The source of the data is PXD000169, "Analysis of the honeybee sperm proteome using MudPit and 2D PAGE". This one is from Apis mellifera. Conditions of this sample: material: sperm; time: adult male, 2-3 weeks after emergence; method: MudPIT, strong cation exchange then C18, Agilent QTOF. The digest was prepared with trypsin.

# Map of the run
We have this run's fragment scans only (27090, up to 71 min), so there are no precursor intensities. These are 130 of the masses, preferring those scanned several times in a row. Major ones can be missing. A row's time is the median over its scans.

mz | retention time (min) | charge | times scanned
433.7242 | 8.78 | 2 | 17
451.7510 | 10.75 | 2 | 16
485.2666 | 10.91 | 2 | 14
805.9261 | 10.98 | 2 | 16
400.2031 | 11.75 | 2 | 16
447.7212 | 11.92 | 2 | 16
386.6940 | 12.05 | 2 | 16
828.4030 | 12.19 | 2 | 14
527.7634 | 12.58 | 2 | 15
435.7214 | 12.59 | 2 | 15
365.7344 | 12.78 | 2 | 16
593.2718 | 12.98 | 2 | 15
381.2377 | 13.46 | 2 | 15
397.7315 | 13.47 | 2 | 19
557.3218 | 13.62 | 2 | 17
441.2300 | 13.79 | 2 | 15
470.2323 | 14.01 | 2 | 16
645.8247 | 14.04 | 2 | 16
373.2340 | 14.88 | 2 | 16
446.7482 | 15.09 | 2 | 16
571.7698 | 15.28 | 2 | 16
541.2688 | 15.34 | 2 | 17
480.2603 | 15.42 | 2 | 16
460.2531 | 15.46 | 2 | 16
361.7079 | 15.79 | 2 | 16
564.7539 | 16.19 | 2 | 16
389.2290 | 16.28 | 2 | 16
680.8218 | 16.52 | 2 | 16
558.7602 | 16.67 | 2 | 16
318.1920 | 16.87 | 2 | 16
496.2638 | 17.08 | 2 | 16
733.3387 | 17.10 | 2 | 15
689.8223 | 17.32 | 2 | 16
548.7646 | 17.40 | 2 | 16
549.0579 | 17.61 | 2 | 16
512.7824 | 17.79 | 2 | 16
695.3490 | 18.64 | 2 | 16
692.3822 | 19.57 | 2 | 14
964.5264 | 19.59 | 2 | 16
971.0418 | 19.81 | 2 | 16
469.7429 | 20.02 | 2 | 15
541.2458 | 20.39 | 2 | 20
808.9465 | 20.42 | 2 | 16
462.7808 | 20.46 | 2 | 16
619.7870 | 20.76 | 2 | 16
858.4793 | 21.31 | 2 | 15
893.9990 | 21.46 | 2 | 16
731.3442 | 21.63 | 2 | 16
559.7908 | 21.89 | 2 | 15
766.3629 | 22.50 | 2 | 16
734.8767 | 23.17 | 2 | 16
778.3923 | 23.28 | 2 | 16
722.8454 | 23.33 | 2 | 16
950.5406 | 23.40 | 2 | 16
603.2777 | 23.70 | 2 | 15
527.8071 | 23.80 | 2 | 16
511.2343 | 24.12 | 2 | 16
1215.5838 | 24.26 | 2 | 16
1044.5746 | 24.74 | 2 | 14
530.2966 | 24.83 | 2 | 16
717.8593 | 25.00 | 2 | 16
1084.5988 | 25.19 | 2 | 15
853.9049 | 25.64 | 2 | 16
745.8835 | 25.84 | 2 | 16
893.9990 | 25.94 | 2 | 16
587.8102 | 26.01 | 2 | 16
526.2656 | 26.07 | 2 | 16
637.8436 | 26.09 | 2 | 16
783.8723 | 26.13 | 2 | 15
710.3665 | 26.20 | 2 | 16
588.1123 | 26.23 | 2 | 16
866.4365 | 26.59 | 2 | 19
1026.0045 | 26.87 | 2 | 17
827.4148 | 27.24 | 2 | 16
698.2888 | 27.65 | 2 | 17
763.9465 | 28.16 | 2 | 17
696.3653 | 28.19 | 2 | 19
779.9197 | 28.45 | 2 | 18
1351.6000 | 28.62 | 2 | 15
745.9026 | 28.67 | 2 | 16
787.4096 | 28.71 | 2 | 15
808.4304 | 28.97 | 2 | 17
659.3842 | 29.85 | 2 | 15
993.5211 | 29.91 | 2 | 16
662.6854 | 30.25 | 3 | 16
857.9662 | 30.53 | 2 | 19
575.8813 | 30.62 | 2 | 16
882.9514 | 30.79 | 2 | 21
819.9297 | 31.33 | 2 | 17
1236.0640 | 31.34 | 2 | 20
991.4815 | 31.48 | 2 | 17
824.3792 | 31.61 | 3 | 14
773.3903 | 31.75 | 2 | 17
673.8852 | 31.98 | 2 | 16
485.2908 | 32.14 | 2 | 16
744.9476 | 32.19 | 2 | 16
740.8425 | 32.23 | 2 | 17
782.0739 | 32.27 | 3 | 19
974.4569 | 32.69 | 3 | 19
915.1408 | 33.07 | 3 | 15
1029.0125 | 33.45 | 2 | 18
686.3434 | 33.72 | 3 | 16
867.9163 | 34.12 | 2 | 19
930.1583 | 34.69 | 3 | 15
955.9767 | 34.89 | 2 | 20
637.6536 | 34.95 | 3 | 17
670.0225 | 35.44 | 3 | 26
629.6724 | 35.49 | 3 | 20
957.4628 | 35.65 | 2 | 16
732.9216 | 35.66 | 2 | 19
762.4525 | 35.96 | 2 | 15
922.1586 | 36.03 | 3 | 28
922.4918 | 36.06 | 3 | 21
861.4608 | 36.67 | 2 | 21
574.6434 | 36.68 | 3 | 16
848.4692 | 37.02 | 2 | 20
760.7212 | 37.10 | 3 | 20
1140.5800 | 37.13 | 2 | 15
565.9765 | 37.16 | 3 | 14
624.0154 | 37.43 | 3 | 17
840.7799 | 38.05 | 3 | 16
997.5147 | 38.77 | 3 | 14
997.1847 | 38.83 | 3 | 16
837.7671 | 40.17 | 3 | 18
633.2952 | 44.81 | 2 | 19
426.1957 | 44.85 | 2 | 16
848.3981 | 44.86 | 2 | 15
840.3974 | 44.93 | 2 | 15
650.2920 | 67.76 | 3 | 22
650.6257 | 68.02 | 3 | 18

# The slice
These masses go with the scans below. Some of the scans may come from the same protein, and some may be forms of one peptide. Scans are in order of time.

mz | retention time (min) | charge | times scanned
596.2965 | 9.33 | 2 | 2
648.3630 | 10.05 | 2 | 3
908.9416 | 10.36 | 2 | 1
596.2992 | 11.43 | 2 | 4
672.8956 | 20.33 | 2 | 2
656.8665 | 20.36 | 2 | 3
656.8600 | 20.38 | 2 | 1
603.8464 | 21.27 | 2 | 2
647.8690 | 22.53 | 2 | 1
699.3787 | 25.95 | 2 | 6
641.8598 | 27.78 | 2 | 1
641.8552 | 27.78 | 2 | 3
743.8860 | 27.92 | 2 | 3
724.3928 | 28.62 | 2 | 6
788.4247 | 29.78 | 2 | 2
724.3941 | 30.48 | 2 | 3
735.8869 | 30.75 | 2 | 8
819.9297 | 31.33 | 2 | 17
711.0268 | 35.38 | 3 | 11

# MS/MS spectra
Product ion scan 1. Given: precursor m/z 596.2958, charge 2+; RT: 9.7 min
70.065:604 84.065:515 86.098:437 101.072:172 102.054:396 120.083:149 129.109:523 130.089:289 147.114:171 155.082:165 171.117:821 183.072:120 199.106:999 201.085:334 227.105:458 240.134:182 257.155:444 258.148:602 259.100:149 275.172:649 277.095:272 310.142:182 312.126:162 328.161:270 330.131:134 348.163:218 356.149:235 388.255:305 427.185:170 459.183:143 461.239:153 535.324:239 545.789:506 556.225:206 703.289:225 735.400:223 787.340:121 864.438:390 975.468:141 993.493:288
First choice: TPEEAEFIQK
Probability correct: 0.99
Protein: Cilia- and flagella-associated protein 251-like isoform X1 (LOC113218548, A0A7M7MT41)
Ions assigned:
70.065 604 imm P
84.065 515 unknown
86.098 437 imm L/I
101.072 172 imm Q
102.054 396 imm E
120.083 149 imm F
129.109 523 unknown
130.089 289 y1-NH3
147.114 171 y1
155.082 165 unknown
171.117 821 a2
183.072 120 unknown
199.106 999 b2
201.085 334 internal EA
227.105 458 internal PE
240.134 182 unknown
257.155 444 unknown
258.148 602 y2-NH3
259.100 149 unknown
275.172 649 y2
277.095 272 unknown
310.142 182 b3-H2O
312.126 162 unknown
328.161 270 b3
330.131 134 internal EEA
348.163 218 unknown
356.149 235 internal PEE
388.255 305 y3
427.185 170 internal PEEA
459.183 143 unknown
461.239 153 internal AEFI
535.324 239 y4
545.789 506 y9(2+)
556.225 206 internal PEEAE
703.289 225 internal PEEAEF
735.400 223 y6
787.340 121 unknown
864.438 390 y7
975.468 141 y8-H2O
993.493 288 y8

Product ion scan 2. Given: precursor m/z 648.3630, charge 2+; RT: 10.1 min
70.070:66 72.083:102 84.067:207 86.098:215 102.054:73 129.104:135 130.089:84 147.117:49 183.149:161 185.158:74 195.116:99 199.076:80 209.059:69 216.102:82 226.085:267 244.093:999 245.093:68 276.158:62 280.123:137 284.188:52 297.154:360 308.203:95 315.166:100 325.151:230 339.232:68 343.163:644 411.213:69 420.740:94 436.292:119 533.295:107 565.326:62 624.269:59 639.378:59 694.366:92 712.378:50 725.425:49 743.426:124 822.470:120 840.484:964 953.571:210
First choice: ENVLPPIKEEK
Probability correct: 0.99
Protein: Cilia- and flagella-associated protein 251-like isoform X1 (LOC113218548, A0A7M7MT41)
Ions assigned:
70.070 66 unknown
72.083 102 imm V
84.067 207 unknown
86.098 215 imm L/I
102.054 73 a1
129.104 135 y1-H2O
130.089 84 y1-NH3
147.117 49 unknown
183.149 161 unknown
185.158 74 unknown
195.116 99 internal PP
199.076 80 unknown
209.059 69 unknown
216.102 82 a2
226.085 267 b2-H2O
244.093 999 b2
245.093 68 b2+i
276.158 62 y2
280.123 137 unknown
284.188 52 unknown
297.154 360 unknown
308.203 95 internal LPP
315.166 100 a3
325.151 230 b3-H2O
339.232 68 unknown
343.163 644 b3
411.213 69 unknown
420.740 94 y7(2+)
436.292 119 internal PPIK
533.295 107 y4
565.326 62 unknown
624.269 59 unknown
639.378 59 unknown
694.366 92 unknown
712.378 50 unknown
725.425 49 y6-H2O
743.426 124 y6
822.470 120 y7-H2O
840.484 964 y7
953.571 210 y8

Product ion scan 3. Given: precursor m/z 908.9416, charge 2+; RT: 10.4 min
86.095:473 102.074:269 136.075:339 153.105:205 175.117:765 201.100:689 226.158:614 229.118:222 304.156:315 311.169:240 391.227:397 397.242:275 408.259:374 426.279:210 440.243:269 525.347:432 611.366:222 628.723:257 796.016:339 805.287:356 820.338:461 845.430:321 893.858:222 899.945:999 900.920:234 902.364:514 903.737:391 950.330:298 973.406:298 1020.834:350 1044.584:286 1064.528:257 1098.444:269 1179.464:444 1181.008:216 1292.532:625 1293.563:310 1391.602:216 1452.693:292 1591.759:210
First choice: KPSIVITEEEEEEER
Probability correct: 0.99
Protein: Cilia- and flagella-associated protein 251-like isoform X1 (LOC113218548, A0A7M7MT41)
Ions assigned:
86.095 473 imm L/I
102.074 269 unknown
136.075 339 unknown
153.105 205 unknown
175.117 765 y1
201.100 689 unknown
226.158 614 b2
229.118 222 unknown
304.156 315 y2
311.169 240 unknown
391.227 397 unknown
397.242 275 internal PSIV
408.259 374 b4-H2O
426.279 210 b4
440.243 269 unknown
525.347 432 b5
611.366 222 unknown
628.723 257 unknown
796.016 339 unknown
805.287 356 unknown
820.338 461 y6
845.430 321 unknown
893.858 222 unknown
899.945 999 parent-H2O(2+)
900.920 234 unknown
902.364 514 unknown
903.737 391 unknown
950.330 298 unknown
973.406 298 unknown
1020.834 350 unknown
1044.584 286 unknown
1064.528 257 unknown
1098.444 269 unknown
1179.464 444 y9
1181.008 216 unknown
1292.532 625 y10
1293.563 310 unknown
1391.602 216 y11
1452.693 292 unknown
1591.759 210 y13

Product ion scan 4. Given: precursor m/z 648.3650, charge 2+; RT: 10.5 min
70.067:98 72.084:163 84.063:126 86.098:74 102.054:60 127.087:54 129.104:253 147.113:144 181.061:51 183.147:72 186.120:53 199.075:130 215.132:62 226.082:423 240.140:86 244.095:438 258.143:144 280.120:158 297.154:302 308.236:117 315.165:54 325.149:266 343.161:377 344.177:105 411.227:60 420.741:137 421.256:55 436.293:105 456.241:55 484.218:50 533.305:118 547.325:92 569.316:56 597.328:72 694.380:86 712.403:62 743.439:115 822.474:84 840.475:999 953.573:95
The same precursor as scan 2 and at about the same time. Recurring here: scan 2's b2, b3, y4, y6, y7, y7(2+) and y8.
First choice: ENVLPPIKEEK
Probability correct: 0.99
Protein: Cilia- and flagella-associated protein 251-like isoform X1 (LOC113218548, A0A7M7MT41)
Ions assigned:
70.067 98 imm P
72.084 163 imm V
84.063 126 unknown
86.098 74 imm L/I
102.054 60 a1
127.087 54 unknown
129.104 253 y1-H2O
147.113 144 y1
181.061 51 unknown
183.147 72 unknown
186.120 53 unknown
199.075 130 unknown
215.132 62 unknown
226.082 423 b2-H2O
240.140 86 unknown
244.095 438 b2
258.143 144 y2-H2O
280.120 158 unknown
297.154 302 unknown
308.236 117 unknown
315.165 54 a3
325.149 266 b3-H2O
343.161 377 b3
344.177 105 unknown
411.227 60 unknown
420.741 137 y7(2+)
421.256 55 unknown
436.293 105 internal PPIK
456.241 55 b4
484.218 50 unknown
533.305 118 y4
547.325 92 unknown
569.316 56 unknown
597.328 72 internal PIKEE
694.380 86 internal PPIKEE
712.403 62 unknown
743.439 115 y6
822.474 84 y7-H2O
840.475 999 y7
953.573 95 y8

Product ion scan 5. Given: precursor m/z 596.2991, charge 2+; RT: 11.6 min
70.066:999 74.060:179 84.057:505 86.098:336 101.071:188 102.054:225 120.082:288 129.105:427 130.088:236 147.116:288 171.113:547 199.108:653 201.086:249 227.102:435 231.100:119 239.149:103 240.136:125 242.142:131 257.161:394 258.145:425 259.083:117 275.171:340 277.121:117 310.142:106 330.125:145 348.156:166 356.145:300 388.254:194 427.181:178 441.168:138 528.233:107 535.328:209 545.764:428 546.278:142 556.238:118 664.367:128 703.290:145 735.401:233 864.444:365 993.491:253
Same precursor as scan 1, but 2 min later. The peaks in common include scan 1's b2, y1, y2, y3, y4, y6, y7 and y8.
First choice: TPEEAEFIQK
Probability correct: 0.99
Protein: Cilia- and flagella-associated protein 251-like isoform X1 (LOC113218548, A0A7M7MT41)
Ions assigned:
70.066 999 imm P
74.060 179 a1
84.057 505 unknown
86.098 336 imm L/I
101.071 188 imm Q
102.054 225 imm E
120.082 288 imm F
129.105 427 y1-H2O
130.088 236 y1-NH3
147.116 288 y1
171.113 547 a2
199.108 653 b2
201.086 249 internal EA
227.102 435 internal PE
231.100 119 unknown
239.149 103 unknown
240.136 125 unknown
242.142 131 unknown
257.161 394 y2-H2O
258.145 425 y2-NH3
259.083 117 unknown
275.171 340 y2
277.121 117 internal EF
310.142 106 b3-H2O
330.125 145 internal EEA
348.156 166 internal AEF
356.145 300 internal PEE
388.254 194 y3
427.181 178 internal PEEA
441.168 138 unknown
528.233 107 b5
535.328 209 y4
545.764 428 y9(2+)
546.278 142 unknown
556.238 118 unknown
664.367 128 y5
703.290 145 internal PEEAEF
735.401 233 y6
864.444 365 y7
993.491 253 y8

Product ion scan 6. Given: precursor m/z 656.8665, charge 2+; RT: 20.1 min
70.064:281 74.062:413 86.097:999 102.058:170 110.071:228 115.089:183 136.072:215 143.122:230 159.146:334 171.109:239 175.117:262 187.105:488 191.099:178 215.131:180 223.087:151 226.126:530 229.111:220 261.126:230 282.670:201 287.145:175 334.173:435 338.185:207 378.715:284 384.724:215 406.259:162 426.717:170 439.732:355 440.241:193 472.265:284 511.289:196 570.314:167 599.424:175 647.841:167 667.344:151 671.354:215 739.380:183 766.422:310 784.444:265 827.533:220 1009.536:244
First choice: GYIVHTLPQLTA
Probability correct: 0.99
Protein: Leucine-rich repeat-containing protein 51 (724686, A0A7M7G9V8)
Ions assigned:
70.064 281 imm P
74.062 413 imm T
86.097 999 imm L/I
102.058 170 unknown
110.071 228 imm H
115.089 183 unknown
136.072 215 unknown
143.122 230 unknown
159.146 334 unknown
171.109 239 unknown
175.117 262 unknown
187.105 488 unknown
191.099 178 y2
215.131 180 unknown
223.087 151 unknown
226.126 530 unknown
229.111 220 unknown
261.126 230 unknown
282.670 201 unknown
287.145 175 unknown
334.173 435 b3
338.185 207 internal VHT
378.715 284 unknown
384.724 215 unknown
406.259 162 unknown
426.717 170 unknown
439.732 355 unknown
440.241 193 unknown
472.265 284 unknown
511.289 196 y5-H2O
570.314 167 b5
599.424 175 unknown
647.841 167 parent-H2O(2+)
667.344 151 unknown
671.354 215 b6
739.380 183 unknown
766.422 310 b7-H2O
784.444 265 b7
827.533 220 unknown
1009.536 244 b9

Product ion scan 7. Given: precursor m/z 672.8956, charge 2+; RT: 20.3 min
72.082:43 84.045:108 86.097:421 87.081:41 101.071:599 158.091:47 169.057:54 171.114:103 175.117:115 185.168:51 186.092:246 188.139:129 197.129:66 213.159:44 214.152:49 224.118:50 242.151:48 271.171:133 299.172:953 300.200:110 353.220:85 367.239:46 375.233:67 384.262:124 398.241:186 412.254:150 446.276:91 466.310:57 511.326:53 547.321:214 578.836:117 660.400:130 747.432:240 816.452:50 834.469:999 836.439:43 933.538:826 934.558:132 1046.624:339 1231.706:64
First choice: not identified

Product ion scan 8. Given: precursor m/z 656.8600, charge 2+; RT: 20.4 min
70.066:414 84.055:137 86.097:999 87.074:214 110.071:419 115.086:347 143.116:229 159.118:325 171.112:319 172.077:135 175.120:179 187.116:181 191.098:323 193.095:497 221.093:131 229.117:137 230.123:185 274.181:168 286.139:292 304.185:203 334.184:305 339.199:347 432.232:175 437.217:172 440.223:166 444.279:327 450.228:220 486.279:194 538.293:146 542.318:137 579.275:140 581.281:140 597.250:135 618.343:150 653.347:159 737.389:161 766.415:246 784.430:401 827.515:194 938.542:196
First choice: GYIVHTLPQLTA
Probability correct: 0.90
Protein: Leucine-rich repeat-containing protein 51 (724686, A0A7M7G9V8)
Ions assigned:
70.066 414 imm P
84.055 137 unknown
86.097 999 imm L/I
87.074 214 unknown
110.071 419 imm H
115.086 347 unknown
143.116 229 unknown
159.118 325 unknown
171.112 319 unknown
172.077 135 unknown
175.120 179 unknown
187.116 181 unknown
191.098 323 y2
193.095 497 a2
221.093 131 b2
229.117 137 unknown
230.123 185 unknown
274.181 168 unknown
286.139 292 unknown
304.185 203 y3
334.184 305 b3
339.199 347 internal LPQ
432.232 175 y4
437.217 172 unknown
440.223 166 unknown
444.279 327 unknown
450.228 220 unknown
486.279 194 unknown
538.293 146 y10-NH3(2+)
542.318 137 unknown
579.275 140 unknown
581.281 140 unknown
597.250 135 unknown
618.343 150 unknown
653.347 159 b6-H2O
737.389 161 unknown
766.415 246 b7-H2O
784.430 401 b7
827.515 194 unknown
938.542 196 unknown

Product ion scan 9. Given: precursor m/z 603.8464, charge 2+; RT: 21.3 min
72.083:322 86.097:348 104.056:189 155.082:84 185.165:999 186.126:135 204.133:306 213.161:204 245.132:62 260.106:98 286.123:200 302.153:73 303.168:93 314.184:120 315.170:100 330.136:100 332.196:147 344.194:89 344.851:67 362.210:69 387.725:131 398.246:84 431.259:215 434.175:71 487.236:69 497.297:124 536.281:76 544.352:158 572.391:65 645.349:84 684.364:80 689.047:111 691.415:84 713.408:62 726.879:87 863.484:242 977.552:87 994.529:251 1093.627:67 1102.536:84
First choice: LVMATFLVQGK
Probability correct: 0.99
Protein: Cilia- and flagella-associated protein 251-like isoform X1 (LOC113218548, A0A7M7MT41)
Ions assigned:
72.083 322 imm V
86.097 348 imm L/I
104.056 189 unknown
155.082 84 unknown
185.165 999 a2
186.126 135 y2-H2O
204.133 306 y2
213.161 204 b2
245.132 62 unknown
260.106 98 unknown
286.123 200 unknown
302.153 73 internal VMA
303.168 93 unknown
314.184 120 y3-H2O
315.170 100 y3-NH3
330.136 100 unknown
332.196 147 y3
344.194 89 b3
344.851 67 unknown
362.210 69 internal TFL
387.725 131 y7-H2O(2+)
398.246 84 internal LVQG
431.259 215 y4
434.175 71 unknown
487.236 69 unknown
497.297 124 unknown
536.281 76 unknown
544.352 158 y5
572.391 65 unknown
645.349 84 b6-H2O
684.364 80 unknown
689.047 111 unknown
691.415 84 y6
713.408 62 unknown
726.879 87 unknown
863.484 242 y8
977.552 87 unknown
994.529 251 y9
1093.627 67 y10
1102.536 84 unknown

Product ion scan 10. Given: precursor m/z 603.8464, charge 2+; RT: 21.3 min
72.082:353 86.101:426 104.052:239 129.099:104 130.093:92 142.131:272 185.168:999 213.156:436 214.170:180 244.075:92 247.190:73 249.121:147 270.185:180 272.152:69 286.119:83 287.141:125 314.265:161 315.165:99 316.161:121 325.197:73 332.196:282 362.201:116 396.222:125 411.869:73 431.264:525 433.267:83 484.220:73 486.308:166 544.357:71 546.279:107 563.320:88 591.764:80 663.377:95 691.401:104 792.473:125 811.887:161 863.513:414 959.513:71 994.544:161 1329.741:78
Same precursor as scan 9 and at about the same time. The peaks in common include that scan's b2, y3, y4, y5, y6 and y9.
First choice: LVMATFLVQGK
Probability correct: 0.99
Protein: Cilia- and flagella-associated protein 251-like isoform X1 (LOC113218548, A0A7M7MT41)
Ions assigned:
72.082 353 imm V
86.101 426 a1
104.052 239 imm M
129.099 104 unknown
130.093 92 unknown
142.131 272 unknown
185.168 999 a2
213.156 436 b2
214.170 180 unknown
244.075 92 unknown
247.190 73 unknown
249.121 147 internal TF
270.185 180 unknown
272.152 69 unknown
286.119 83 unknown
287.141 125 unknown
314.265 161 unknown
315.165 99 y3-NH3
316.161 121 unknown
325.197 73 unknown
332.196 282 y3
362.201 116 unknown
396.222 125 unknown
411.869 73 unknown
431.264 525 y4
433.267 83 unknown
484.220 73 unknown
486.308 166 unknown
544.357 71 y5
546.279 107 unknown
563.320 88 unknown
591.764 80 unknown
663.377 95 b6
691.401 104 y6
792.473 125 y7
811.887 161 unknown
863.513 414 y8
959.513 71 unknown
994.544 161 y9
1329.741 78 unknown

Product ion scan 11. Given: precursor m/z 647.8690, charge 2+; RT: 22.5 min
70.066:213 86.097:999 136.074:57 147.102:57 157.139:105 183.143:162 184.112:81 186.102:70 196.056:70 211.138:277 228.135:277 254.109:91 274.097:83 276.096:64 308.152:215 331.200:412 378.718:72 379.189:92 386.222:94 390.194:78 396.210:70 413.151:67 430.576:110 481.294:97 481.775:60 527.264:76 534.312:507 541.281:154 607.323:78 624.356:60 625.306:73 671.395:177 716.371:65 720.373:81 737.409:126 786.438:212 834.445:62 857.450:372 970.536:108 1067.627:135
First choice: INPLADLNIPSK
Probability correct: 0.99
Protein: Ciliogenesis-associated TTC17-interacting protein (LOC100578998, A0A7M7MUB5)
Ions assigned:
70.066 213 imm P
86.097 999 imm L/I
136.074 57 unknown
147.102 57 unknown
157.139 105 unknown
183.143 162 unknown
184.112 81 unknown
186.102 70 unknown
196.056 70 unknown
211.138 277 unknown
228.135 277 b2
254.109 91 unknown
274.097 83 unknown
276.096 64 unknown
308.152 215 b3-NH3
331.200 412 y3
378.718 72 unknown
379.189 92 unknown
386.222 94 unknown
390.194 78 unknown
396.210 70 unknown
413.151 67 unknown
430.576 110 unknown
481.294 97 unknown
481.775 60 unknown
527.264 76 unknown
534.312 507 y10(2+)
541.281 154 y5-NH3
607.323 78 b6-NH3
624.356 60 b6
625.306 73 unknown
671.395 177 y6
716.371 65 unknown
720.373 81 b7-NH3
737.409 126 b7
786.438 212 y7
834.445 62 b8-NH3
857.450 372 y8
970.536 108 y9
1067.627 135 y10

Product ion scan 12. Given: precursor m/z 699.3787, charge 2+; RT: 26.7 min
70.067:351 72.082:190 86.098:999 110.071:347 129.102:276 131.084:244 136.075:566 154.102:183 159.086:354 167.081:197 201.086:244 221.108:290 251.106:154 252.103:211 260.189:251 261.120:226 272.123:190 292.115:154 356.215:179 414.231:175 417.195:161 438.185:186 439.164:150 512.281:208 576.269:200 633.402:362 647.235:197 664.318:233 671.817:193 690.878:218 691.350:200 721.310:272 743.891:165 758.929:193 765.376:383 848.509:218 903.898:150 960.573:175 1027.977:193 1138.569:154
First choice: HNWLDVPYILK
Probability correct: 0.90
Protein: Ciliogenesis-associated TTC17-interacting protein (LOC100578998, A0A7M7MUB5)
Ions assigned:
70.067 351 imm P
72.082 190 imm V
86.098 999 imm L/I
110.071 347 imm H
129.102 276 y1-H2O
131.084 244 unknown
136.075 566 imm Y
154.102 183 unknown
159.086 354 unknown
167.081 197 unknown
201.086 244 unknown
221.108 290 unknown
251.106 154 unknown
252.103 211 b2
260.189 251 y2
261.120 226 internal PY
272.123 190 unknown
292.115 154 unknown
356.215 179 unknown
414.231 175 unknown
417.195 161 unknown
438.185 186 b3
439.164 150 unknown
512.281 208 unknown
576.269 200 unknown
633.402 362 y5
647.235 197 unknown
664.318 233 unknown
671.817 193 unknown
690.878 218 parent-NH3(2+)
691.350 200 unknown
721.310 272 unknown
743.891 165 unknown
758.929 193 unknown
765.376 383 b6
848.509 218 unknown
903.898 150 unknown
960.573 175 y8
1027.977 193 unknown
1138.569 154 b9

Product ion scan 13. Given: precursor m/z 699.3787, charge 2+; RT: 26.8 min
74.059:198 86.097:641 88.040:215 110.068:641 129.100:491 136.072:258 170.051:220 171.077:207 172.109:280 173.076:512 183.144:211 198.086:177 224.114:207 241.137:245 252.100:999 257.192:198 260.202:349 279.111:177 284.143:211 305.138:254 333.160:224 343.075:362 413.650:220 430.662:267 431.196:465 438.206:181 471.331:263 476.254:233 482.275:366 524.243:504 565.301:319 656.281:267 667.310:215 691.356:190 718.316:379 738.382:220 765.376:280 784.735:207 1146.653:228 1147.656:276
First choice: HNWLDVPYILK
Probability correct: 0.90
Protein: Ciliogenesis-associated TTC17-interacting protein (LOC100578998, A0A7M7MUB5)
Ions assigned:
74.059 198 unknown
86.097 641 imm L/I
88.040 215 imm D
110.068 641 a1
129.100 491 y1-H2O
136.072 258 unknown
170.051 220 unknown
171.077 207 unknown
172.109 280 unknown
173.076 512 unknown
183.144 211 unknown
198.086 177 unknown
224.114 207 a2
241.137 245 unknown
252.100 999 b2
257.192 198 unknown
260.202 349 y2
279.111 177 unknown
284.143 211 unknown
305.138 254 unknown
333.160 224 unknown
343.075 362 unknown
413.650 220 unknown
430.662 267 unknown
431.196 465 unknown
438.206 181 unknown
471.331 263 unknown
476.254 233 unknown
482.275 366 unknown
524.243 504 unknown
565.301 319 y9-NH3(2+)
656.281 267 unknown
667.310 215 unknown
691.356 190 unknown
718.316 379 unknown
738.382 220 unknown
765.376 280 b6
784.735 207 unknown
1146.653 228 y9
1147.656 276 y9+i

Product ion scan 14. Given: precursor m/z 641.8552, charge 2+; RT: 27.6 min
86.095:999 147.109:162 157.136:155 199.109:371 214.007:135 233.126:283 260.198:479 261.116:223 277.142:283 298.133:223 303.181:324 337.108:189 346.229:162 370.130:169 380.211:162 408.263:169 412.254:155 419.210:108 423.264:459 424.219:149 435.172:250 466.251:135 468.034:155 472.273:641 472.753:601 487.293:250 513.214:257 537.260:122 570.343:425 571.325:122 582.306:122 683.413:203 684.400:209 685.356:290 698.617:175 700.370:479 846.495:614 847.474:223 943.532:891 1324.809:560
First choice: EPLPYIFYLK
Probability correct: 0.99
Protein: Cilia- and flagella-associated protein 251-like isoform X1 (LOC113218548, A0A7M7MT41)
Ions assigned:
86.095 999 imm L/I
147.109 162 y1
157.136 155 unknown
199.109 371 a2
214.007 135 unknown
233.126 283 unknown
260.198 479 y2
261.116 223 unknown
277.142 283 unknown
298.133 223 unknown
303.181 324 unknown
337.108 189 unknown
346.229 162 unknown
370.130 169 unknown
380.211 162 unknown
408.263 169 unknown
412.254 155 unknown
419.210 108 unknown
423.264 459 y3
424.219 149 internal YIF
435.172 250 unknown
466.251 135 unknown
468.034 155 unknown
472.273 641 y7(2+)
472.753 601 unknown
487.293 250 internal LPYI
513.214 257 unknown
537.260 122 unknown
570.343 425 y4
571.325 122 unknown
582.306 122 b5-H2O
683.413 203 y5
684.400 209 unknown
685.356 290 unknown
698.617 175 unknown
700.370 479 unknown
846.495 614 y6
847.474 223 unknown
943.532 891 y7
1324.809 560 unknown

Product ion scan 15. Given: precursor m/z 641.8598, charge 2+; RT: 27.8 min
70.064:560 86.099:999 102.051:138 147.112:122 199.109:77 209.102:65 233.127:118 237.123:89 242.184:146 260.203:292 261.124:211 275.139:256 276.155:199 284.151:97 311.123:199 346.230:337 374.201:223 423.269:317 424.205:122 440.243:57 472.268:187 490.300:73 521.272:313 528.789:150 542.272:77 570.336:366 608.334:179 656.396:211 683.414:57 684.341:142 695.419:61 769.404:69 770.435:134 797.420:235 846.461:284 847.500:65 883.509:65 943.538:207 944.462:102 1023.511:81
The same precursor as scan 14 and at about the same time. The peaks in common include scan 14's y1, y2, y3, y4, y5, y7 and y7(2+).
First choice: EPLPYIFYLK
Probability correct: 0.99
Protein: Cilia- and flagella-associated protein 251-like isoform X1 (LOC113218548, A0A7M7MT41)
Ions assigned:
70.064 560 imm P
86.099 999 imm L/I
102.051 138 unknown
147.112 122 y1
199.109 77 a2
209.102 65 unknown
233.127 118 internal PY-CO
237.123 89 unknown
242.184 146 y2-H2O
260.203 292 y2
261.124 211 internal PY
275.139 256 unknown
276.155 199 unknown
284.151 97 unknown
311.123 199 unknown
346.230 337 unknown
374.201 223 unknown
423.269 317 y3
424.205 122 unknown
440.243 57 unknown
472.268 187 y7(2+)
490.300 73 unknown
521.272 313 internal PYIF
528.789 150 unknown
542.272 77 unknown
570.336 366 y4
608.334 179 unknown
656.396 211 unknown
683.414 57 y5
684.341 142 internal PYIFY
695.419 61 unknown
769.404 69 unknown
770.435 134 unknown
797.420 235 internal PYIFYL
846.461 284 y6
847.500 65 unknown
883.509 65 unknown
943.538 207 y7
944.462 102 unknown
1023.511 81 b8

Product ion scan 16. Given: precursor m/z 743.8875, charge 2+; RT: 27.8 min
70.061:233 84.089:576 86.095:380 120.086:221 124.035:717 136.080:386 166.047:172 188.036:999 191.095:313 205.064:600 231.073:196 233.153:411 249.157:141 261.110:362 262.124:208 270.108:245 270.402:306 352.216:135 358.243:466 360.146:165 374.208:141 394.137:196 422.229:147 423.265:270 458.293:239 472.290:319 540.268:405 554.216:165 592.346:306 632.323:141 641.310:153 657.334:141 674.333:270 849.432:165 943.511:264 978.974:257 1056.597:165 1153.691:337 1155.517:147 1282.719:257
First choice: GM[Oxidation]EPLPYIFYLK
Probability correct: 0.99
Protein: Cilia- and flagella-associated protein 251-like isoform X1 (LOC113218548, A0A7M7MT41)
Ions assigned:
70.061 233 unknown
84.089 576 unknown
86.095 380 imm L/I
120.086 221 unknown
124.035 717 unknown
136.080 386 unknown
166.047 172 unknown
188.036 999 unknown
191.095 313 unknown
205.064 600 b2
231.073 196 unknown
233.153 411 unknown
249.157 141 unknown
261.110 362 unknown
262.124 208 unknown
270.108 245 b3-CH4SO
270.402 306 unknown
352.216 135 unknown
358.243 466 unknown
360.146 165 unknown
374.208 141 internal LPY
394.137 196 unknown
422.229 147 unknown
423.265 270 y3
458.293 239 unknown
472.290 319 y7(2+)
540.268 405 unknown
554.216 165 unknown
592.346 306 unknown
632.323 141 unknown
641.310 153 b6
657.334 141 unknown
674.333 270 unknown
849.432 165 unknown
943.511 264 y7
978.974 257 unknown
1056.597 165 y8
1153.691 337 y9
1155.517 147 unknown
1282.719 257 y10

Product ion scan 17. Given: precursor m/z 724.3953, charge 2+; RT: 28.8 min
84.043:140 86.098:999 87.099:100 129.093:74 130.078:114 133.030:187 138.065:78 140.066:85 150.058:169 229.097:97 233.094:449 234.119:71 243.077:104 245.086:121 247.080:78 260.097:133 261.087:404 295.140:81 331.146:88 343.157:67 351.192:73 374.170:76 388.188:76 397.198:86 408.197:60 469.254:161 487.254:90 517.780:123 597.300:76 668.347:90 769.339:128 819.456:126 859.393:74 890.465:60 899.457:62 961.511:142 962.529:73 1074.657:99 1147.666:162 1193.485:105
First choice: EMLIAAPLDLSFK
Probability correct: 0.90
Protein: Leucine-rich repeat-containing protein 51 (724686, A0A7M7G9V8)
Ions assigned:
84.043 140 imm E-H2O
86.098 999 imm L/I
87.099 100 unknown
129.093 74 unknown
130.078 114 unknown
133.030 187 unknown
138.065 78 unknown
140.066 85 unknown
150.058 169 unknown
229.097 97 unknown
233.094 449 a2
234.119 71 unknown
243.077 104 b2-H2O
245.086 121 unknown
247.080 78 unknown
260.097 133 unknown
261.087 404 b2
295.140 81 unknown
331.146 88 unknown
343.157 67 unknown
351.192 73 unknown
374.170 76 b3
388.188 76 unknown
397.198 86 internal APLD
408.197 60 unknown
469.254 161 b4-H2O
487.254 90 b4
517.780 123 unknown
597.300 76 unknown
668.347 90 unknown
769.339 128 unknown
819.456 126 y7
859.393 74 unknown
890.465 60 y8
899.457 62 unknown
961.511 142 y9
962.529 73 y9+i
1074.657 99 unknown
1147.666 162 unknown
1193.485 105 unknown

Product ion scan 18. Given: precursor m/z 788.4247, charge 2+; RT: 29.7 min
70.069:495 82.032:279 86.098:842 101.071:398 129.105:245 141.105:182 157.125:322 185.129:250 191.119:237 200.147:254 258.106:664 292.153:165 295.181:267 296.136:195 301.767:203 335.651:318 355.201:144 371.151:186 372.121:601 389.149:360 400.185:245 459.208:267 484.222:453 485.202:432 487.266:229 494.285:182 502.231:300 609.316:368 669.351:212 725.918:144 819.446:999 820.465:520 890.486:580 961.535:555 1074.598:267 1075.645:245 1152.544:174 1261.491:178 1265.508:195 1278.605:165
Against scan 17, this peptide measures about 128.06 Da heavier. The peaks in common include scan 17's y7. Moved by the same mass: scan 17's b2 to 389.149 (b3 here), b3 to 502.231 (b4 here).
First choice: QEMLIAAPLDLSFK
Probability correct: 0.99
Protein: Leucine-rich repeat-containing protein 51 (724686, A0A7M7G9V8)
Ions assigned:
70.069 495 unknown
82.032 279 unknown
86.098 842 imm L/I
101.071 398 a1
129.105 245 unknown
141.105 182 unknown
157.125 322 unknown
185.129 250 internal IA
191.119 237 unknown
200.147 254 unknown
258.106 664 b2
292.153 165 unknown
295.181 267 unknown
296.136 195 unknown
301.767 203 unknown
335.651 318 unknown
355.201 144 unknown
371.151 186 unknown
372.121 601 b3-NH3
389.149 360 b3
400.185 245 unknown
459.208 267 unknown
484.222 453 b4-H2O
485.202 432 b4-NH3
487.266 229 unknown
494.285 182 y4
502.231 300 b4
609.316 368 y5
669.351 212 unknown
725.918 144 unknown
819.446 999 y7
820.465 520 unknown
890.486 580 y8
961.535 555 y9
1074.598 267 y10
1075.645 245 unknown
1152.544 174 unknown
1261.491 178 unknown
1265.508 195 unknown
1278.605 165 unknown

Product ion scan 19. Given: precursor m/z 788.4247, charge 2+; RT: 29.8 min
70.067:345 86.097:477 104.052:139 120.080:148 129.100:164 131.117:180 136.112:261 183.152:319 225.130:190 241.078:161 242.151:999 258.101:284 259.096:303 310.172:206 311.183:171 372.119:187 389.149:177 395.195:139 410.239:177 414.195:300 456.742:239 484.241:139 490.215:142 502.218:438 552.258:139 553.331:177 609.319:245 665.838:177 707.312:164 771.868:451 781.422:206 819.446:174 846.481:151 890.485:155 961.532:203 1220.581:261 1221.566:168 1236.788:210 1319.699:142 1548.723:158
The same precursor as scan 18 and at about the same time. Shared peaks include scan 18's b2, b3, b4, y5, y7, y8 and y9.
First choice: QEMLIAAPLDLSFK
Probability correct: 0.99
Protein: Leucine-rich repeat-containing protein 51 (724686, A0A7M7G9V8)
Ions assigned:
70.067 345 imm P
86.097 477 imm L/I
104.052 139 imm M
120.080 148 imm F
129.100 164 y1-H2O
131.117 180 unknown
136.112 261 unknown
183.152 319 unknown
225.130 190 unknown
241.078 161 b2-NH3
242.151 999 unknown
258.101 284 b2
259.096 303 unknown
310.172 206 unknown
311.183 171 unknown
372.119 187 b3-NH3
389.149 177 b3
395.195 139 unknown
410.239 177 y7(2+)
414.195 300 unknown
456.742 239 unknown
484.241 139 b4-H2O
490.215 142 unknown
502.218 438 b4
552.258 139 unknown
553.331 177 unknown
609.319 245 y5
665.838 177 unknown
707.312 164 unknown
771.868 451 unknown
781.422 206 unknown
819.446 174 y7
846.481 151 unknown
890.485 155 y8
961.532 203 y9
1220.581 261 unknown
1221.566 168 unknown
1236.788 210 unknown
1319.699 142 unknown
1548.723 158 unknown

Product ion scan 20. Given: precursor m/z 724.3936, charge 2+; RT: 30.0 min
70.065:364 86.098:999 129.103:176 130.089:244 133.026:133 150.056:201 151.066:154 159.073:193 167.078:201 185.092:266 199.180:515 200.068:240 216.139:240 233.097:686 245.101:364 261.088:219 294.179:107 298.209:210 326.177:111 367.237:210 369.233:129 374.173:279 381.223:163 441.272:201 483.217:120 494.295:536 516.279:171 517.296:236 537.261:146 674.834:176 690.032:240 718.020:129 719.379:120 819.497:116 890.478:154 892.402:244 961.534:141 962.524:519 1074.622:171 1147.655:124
The same precursor as scan 17. Shared peaks include that scan's b2, b3 and y8.
First choice: EMLIAAPLDLSFK
Probability correct: 0.99
Protein: Leucine-rich repeat-containing protein 51 (724686, A0A7M7G9V8)
Ions assigned:
70.065 364 imm P
86.098 999 imm L/I
129.103 176 y1-H2O
130.089 244 y1-NH3
133.026 133 unknown
150.056 201 unknown
151.066 154 unknown
159.073 193 unknown
167.078 201 unknown
185.092 266 unknown
199.180 515 unknown
200.068 240 unknown
216.139 240 unknown
233.097 686 a2
245.101 364 unknown
261.088 219 b2
294.179 107 y2
298.209 210 internal LIA
326.177 111 unknown
367.237 210 unknown
369.233 129 unknown
374.173 279 b3
381.223 163 unknown
441.272 201 unknown
483.217 120 unknown
494.295 536 y4
516.279 171 unknown
517.296 236 unknown
537.261 146 unknown
674.834 176 unknown
690.032 240 unknown
718.020 129 unknown
719.379 120 unknown
819.497 116 unknown
890.478 154 y8
892.402 244 unknown
961.534 141 y9
962.524 519 unknown
1074.622 171 y10
1147.655 124 unknown

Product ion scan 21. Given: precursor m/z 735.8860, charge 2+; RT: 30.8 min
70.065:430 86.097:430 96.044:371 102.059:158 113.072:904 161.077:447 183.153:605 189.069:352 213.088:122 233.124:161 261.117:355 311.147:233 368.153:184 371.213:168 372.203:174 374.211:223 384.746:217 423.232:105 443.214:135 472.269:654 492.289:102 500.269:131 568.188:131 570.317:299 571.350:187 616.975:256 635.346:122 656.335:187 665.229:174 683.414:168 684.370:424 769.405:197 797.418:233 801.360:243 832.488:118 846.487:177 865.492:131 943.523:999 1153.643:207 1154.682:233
Against scan 15, the neutral mass is about 188.05 Da heavier. Shared peaks include scan 15's y5, y7 and y7(2+).
First choice: GMEPLPYIFYLK
Probability correct: 0.99
Protein: Cilia- and flagella-associated protein 251-like isoform X1 (LOC113218548, A0A7M7MT41)
Ions assigned:
70.065 430 imm P
86.097 430 imm L/I
96.044 371 unknown
102.059 158 unknown
113.072 904 unknown
161.077 447 a2
183.153 605 unknown
189.069 352 b2
213.088 122 unknown
233.124 161 unknown
261.117 355 unknown
311.147 233 unknown
368.153 184 unknown
371.213 168 unknown
372.203 174 unknown
374.211 223 internal LPY
384.746 217 unknown
423.232 105 unknown
443.214 135 unknown
472.269 654 y7(2+)
492.289 102 unknown
500.269 131 unknown
568.188 131 unknown
570.317 299 y4
571.350 187 unknown
616.975 256 unknown
635.346 122 unknown
656.335 187 unknown
665.229 174 unknown
683.414 168 y5
684.370 424 unknown
769.405 197 unknown
797.418 233 internal PYIFYL
801.360 243 unknown
832.488 118 unknown
846.487 177 y6
865.492 131 unknown
943.523 999 y7
1153.643 207 y9
1154.682 233 unknown

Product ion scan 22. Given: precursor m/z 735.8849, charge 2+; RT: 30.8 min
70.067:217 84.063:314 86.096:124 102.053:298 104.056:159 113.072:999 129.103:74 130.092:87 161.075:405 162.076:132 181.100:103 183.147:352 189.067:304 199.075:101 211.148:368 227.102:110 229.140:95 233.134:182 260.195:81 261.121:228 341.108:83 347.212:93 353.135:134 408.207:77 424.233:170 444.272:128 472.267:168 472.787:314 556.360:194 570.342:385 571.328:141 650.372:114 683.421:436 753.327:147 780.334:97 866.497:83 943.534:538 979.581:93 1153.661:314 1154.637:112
The same precursor as scan 21 and at about the same time. Recurring here: that scan's b2, y5, y7, y7(2+) and y9.
First choice: GMEPLPYIFYLK
Probability correct: 0.99
Protein: Cilia- and flagella-associated protein 251-like isoform X1 (LOC113218548, A0A7M7MT41)
Ions assigned:
70.067 217 imm P
84.063 314 unknown
86.096 124 imm L/I
102.053 298 imm E
104.056 159 unknown
113.072 999 unknown
129.103 74 y1-H2O
130.092 87 unknown
161.075 405 a2
162.076 132 a2+i
181.100 103 unknown
183.147 352 unknown
189.067 304 b2
199.075 101 unknown
211.148 368 unknown
227.102 110 unknown
229.140 95 unknown
233.134 182 unknown
260.195 81 y2
261.121 228 unknown
341.108 83 unknown
347.212 93 unknown
353.135 134 unknown
408.207 77 unknown
424.233 170 unknown
444.272 128 unknown
472.267 168 y7(2+)
472.787 314 unknown
556.360 194 unknown
570.342 385 y4
571.328 141 unknown
650.372 114 unknown
683.421 436 y5
753.327 147 unknown
780.334 97 unknown
866.497 83 unknown
943.534 538 y7
979.581 93 unknown
1153.661 314 y9
1154.637 112 unknown

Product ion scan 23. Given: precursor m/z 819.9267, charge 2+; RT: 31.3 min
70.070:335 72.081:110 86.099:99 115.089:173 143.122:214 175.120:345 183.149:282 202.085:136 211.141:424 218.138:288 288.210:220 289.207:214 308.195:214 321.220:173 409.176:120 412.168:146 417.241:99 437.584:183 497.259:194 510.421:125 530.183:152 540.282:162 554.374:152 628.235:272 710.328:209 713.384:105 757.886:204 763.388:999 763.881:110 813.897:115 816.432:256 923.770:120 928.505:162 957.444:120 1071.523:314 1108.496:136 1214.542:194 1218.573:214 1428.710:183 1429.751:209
First choice: LPPLFNFTEYELR
Probability correct: 0.99
Protein: Glycogen synthase kinase-3 beta isoform X2 (LOC408976, A0A7M7MNZ7)
Ions assigned:
70.070 335 unknown
72.081 110 unknown
86.099 99 imm L/I
115.089 173 unknown
143.122 214 unknown
175.120 345 y1
183.149 282 a2
202.085 136 unknown
211.141 424 b2
218.138 288 unknown
288.210 220 y2
289.207 214 unknown
308.195 214 b3
321.220 173 unknown
409.176 120 unknown
412.168 146 unknown
417.241 99 y3
437.584 183 unknown
497.259 194 unknown
510.421 125 unknown
530.183 152 unknown
540.282 162 unknown
554.374 152 unknown
628.235 272 unknown
710.328 209 unknown
713.384 105 unknown
757.886 204 unknown
763.388 999 y12(2+)
763.881 110 y12(2+)+i
813.897 115 unknown
816.432 256 unknown
923.770 120 unknown
928.505 162 unknown
957.444 120 y7
1071.523 314 y8
1108.496 136 unknown
1214.542 194 unknown
1218.573 214 y9
1428.710 183 y11
1429.751 209 unknown

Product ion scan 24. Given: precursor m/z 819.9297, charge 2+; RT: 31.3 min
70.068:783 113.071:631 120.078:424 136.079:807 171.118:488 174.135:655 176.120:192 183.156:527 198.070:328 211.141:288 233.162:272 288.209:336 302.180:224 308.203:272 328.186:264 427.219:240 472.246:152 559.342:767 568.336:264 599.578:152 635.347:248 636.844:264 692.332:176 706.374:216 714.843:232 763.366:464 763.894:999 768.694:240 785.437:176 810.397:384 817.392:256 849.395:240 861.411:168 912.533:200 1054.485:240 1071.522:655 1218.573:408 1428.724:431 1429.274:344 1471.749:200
The same precursor as scan 23 and at about the same time. The peaks in common include that scan's b2, b3, y2, y8, y9 and y11.
First choice: LPPLFNFTEYELR
Probability correct: 0.99
Protein: Glycogen synthase kinase-3 beta isoform X2 (LOC408976, A0A7M7MNZ7)
Ions assigned:
70.068 783 unknown
113.071 631 unknown
120.078 424 imm F
136.079 807 unknown
171.118 488 unknown
174.135 655 unknown
176.120 192 unknown
183.156 527 a2
198.070 328 unknown
211.141 288 b2
233.162 272 unknown
288.209 336 y2
302.180 224 unknown
308.203 272 b3
328.186 264 unknown
427.219 240 unknown
472.246 152 internal PLFN
559.342 767 unknown
568.336 264 b5
599.578 152 unknown
635.347 248 unknown
636.844 264 unknown
692.332 176 y5-NH3
706.374 216 y11-NH3(2+)
714.843 232 y11(2+)
763.366 464 y12(2+)
763.894 999 unknown
768.694 240 unknown
785.437 176 unknown
810.397 384 y6
817.392 256 unknown
849.395 240 unknown
861.411 168 unknown
912.533 200 b8-H2O
1054.485 240 y8-NH3
1071.522 655 y8
1218.573 408 y9
1428.724 431 y11
1429.274 344 unknown
1471.749 200 unknown

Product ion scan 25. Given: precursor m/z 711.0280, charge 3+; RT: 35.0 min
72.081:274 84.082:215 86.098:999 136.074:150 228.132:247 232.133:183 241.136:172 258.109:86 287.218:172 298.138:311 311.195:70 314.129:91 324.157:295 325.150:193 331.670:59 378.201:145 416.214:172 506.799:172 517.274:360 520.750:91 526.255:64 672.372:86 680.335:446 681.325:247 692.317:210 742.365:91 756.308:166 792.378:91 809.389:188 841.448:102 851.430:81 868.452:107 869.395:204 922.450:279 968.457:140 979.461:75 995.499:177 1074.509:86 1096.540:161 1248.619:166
First choice: TPPEAMELVAGLLEYTPSGR
Probability correct: 0.99
Protein: Glycogen synthase kinase-3 beta isoform X2 (LOC408976, A0A7M7MNZ7)
Ions assigned:
72.081 274 imm V
84.082 215 unknown
86.098 999 imm L/I
136.074 150 imm Y
228.132 247 internal VAG
232.133 183 y2
241.136 172 unknown
258.109 86 unknown
287.218 172 unknown
298.138 311 internal PEA
311.195 70 unknown
314.129 91 unknown
324.157 295 unknown
325.150 193 unknown
331.670 59 y6-H2O(2+)
378.201 145 unknown
416.214 172 y4
506.799 172 unknown
517.274 360 y5
520.750 91 unknown
526.255 64 unknown
672.372 86 unknown
680.335 446 y6
681.325 247 unknown
692.317 210 unknown
742.365 91 unknown
756.308 166 b7
792.378 91 y7-NH3
809.389 188 y7
841.448 102 unknown
851.430 81 b8-H2O
868.452 107 unknown
869.395 204 b8
922.450 279 y8
968.457 140 b9
979.461 75 unknown
995.499 177 unknown
1074.509 86 y10-H2O
1096.540 161 b11
1248.619 166 unknown

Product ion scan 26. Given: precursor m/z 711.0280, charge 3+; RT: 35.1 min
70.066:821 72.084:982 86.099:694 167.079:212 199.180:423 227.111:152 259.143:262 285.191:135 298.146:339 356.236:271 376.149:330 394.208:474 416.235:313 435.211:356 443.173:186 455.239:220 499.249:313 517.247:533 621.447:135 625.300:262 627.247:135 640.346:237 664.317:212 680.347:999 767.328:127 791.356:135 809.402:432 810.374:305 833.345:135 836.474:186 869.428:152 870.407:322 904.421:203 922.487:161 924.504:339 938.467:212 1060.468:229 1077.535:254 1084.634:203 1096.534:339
The same precursor as scan 25 and at about the same time. Shared peaks include that scan's b11, y6 and y7.
First choice: TPPEAMELVAGLLEYTPSGR
Probability correct: 0.90
Protein: Glycogen synthase kinase-3 beta isoform X2 (LOC408976, A0A7M7MNZ7)
Ions assigned:
70.066 821 imm P
72.084 982 imm V
86.099 694 imm L/I
167.079 212 unknown
199.180 423 unknown
227.111 152 unknown
259.143 262 y5(2+)
285.191 135 unknown
298.146 339 internal PEA
356.236 271 unknown
376.149 330 unknown
394.208 474 unknown
416.235 313 y4
435.211 356 unknown
443.173 186 unknown
455.239 220 unknown
499.249 313 unknown
517.247 533 unknown
621.447 135 unknown
625.300 262 unknown
627.247 135 unknown
640.346 237 unknown
664.317 212 unknown
680.347 999 y6
767.328 127 unknown
791.356 135 y7-H2O
809.402 432 y7
810.374 305 unknown
833.345 135 unknown
836.474 186 unknown
869.428 152 b8
870.407 322 unknown
904.421 203 unknown
922.487 161 y8
924.504 339 unknown
938.467 212 unknown
1060.468 229 unknown
1077.535 254 unknown
1084.634 203 unknown
1096.534 339 b11

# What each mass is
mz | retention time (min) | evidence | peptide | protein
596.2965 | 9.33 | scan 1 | TPEEAEFIQK | Cilia- and flagella-associated protein 251-like isoform X1 (A0A7M7MT41)
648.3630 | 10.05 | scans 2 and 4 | ENVLPPIKEEK | Cilia- and flagella-associated protein 251-like isoform X1 (A0A7M7MT41)
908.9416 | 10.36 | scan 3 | KPSIVITEEEEEEER | Cilia- and flagella-associated protein 251-like isoform X1 (A0A7M7MT41)
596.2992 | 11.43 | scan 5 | TPEEAEFIQK | Cilia- and flagella-associated protein 251-like isoform X1 (A0A7M7MT41)
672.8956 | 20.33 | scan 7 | unlabelled | -
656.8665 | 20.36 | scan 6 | GYIVHTLPQLTA | Leucine-rich repeat-containing protein 51 (A0A7M7G9V8)
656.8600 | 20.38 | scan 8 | GYIVHTLPQLTA | Leucine-rich repeat-containing protein 51 (A0A7M7G9V8)
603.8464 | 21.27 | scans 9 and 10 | LVMATFLVQGK | Cilia- and flagella-associated protein 251-like isoform X1 (A0A7M7MT41)
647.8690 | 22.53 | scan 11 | INPLADLNIPSK | Ciliogenesis-associated TTC17-interacting protein (A0A7M7MUB5)
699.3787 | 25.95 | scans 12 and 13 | HNWLDVPYILK | Ciliogenesis-associated TTC17-interacting protein (A0A7M7MUB5)
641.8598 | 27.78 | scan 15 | EPLPYIFYLK | Cilia- and flagella-associated protein 251-like isoform X1 (A0A7M7MT41)
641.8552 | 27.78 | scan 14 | EPLPYIFYLK | Cilia- and flagella-associated protein 251-like isoform X1 (A0A7M7MT41)
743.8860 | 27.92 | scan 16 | GM[Oxidation]EPLPYIFYLK | Cilia- and flagella-associated protein 251-like isoform X1 (A0A7M7MT41)
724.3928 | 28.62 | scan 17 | EMLIAAPLDLSFK | Leucine-rich repeat-containing protein 51 (A0A7M7G9V8)
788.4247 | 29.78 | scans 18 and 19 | QEMLIAAPLDLSFK | Leucine-rich repeat-containing protein 51 (A0A7M7G9V8)
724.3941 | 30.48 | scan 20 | EMLIAAPLDLSFK | Leucine-rich repeat-containing protein 51 (A0A7M7G9V8)
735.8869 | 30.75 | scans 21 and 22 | GMEPLPYIFYLK | Cilia- and flagella-associated protein 251-like isoform X1 (A0A7M7MT41)
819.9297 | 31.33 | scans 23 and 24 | LPPLFNFTEYELR | Glycogen synthase kinase-3 beta isoform X2 (A0A7M7MNZ7)
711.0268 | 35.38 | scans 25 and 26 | TPPEAMELVAGLLEYTPSGR | Glycogen synthase kinase-3 beta isoform X2 (A0A7M7MNZ7)

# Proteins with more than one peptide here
- Scans 1, 2, 3, 4, 5, 9, 10, 14, 15, 16, 21 and 22: 6 peptides of Cilia- and flagella-associated protein 251-like isoform X1 (LOC113218548, A0A7M7MT41). These scans cover residues 48-58, 61-70, 337-351, 425-435 and 509-520 of its 570 residues.
- Scans 6, 8, 17, 18, 19 and 20: 3 peptides of Leucine-rich repeat-containing protein 51 (724686, A0A7M7G9V8). These scans cover residues 20-33 and 161-172 of its 199 residues.
- Scans 11, 12 and 13: 2 peptides of Ciliogenesis-associated TTC17-interacting protein (LOC100578998, A0A7M7MUB5). These scans cover residues 256-278 of its 366 residues.
- Scans 23, 24, 25 and 26: 2 peptides of Glycogen synthase kinase-3 beta isoform X2 (LOC408976, A0A7M7MNZ7). These scans cover residues 396-415 and 443-455 of its 512 residues.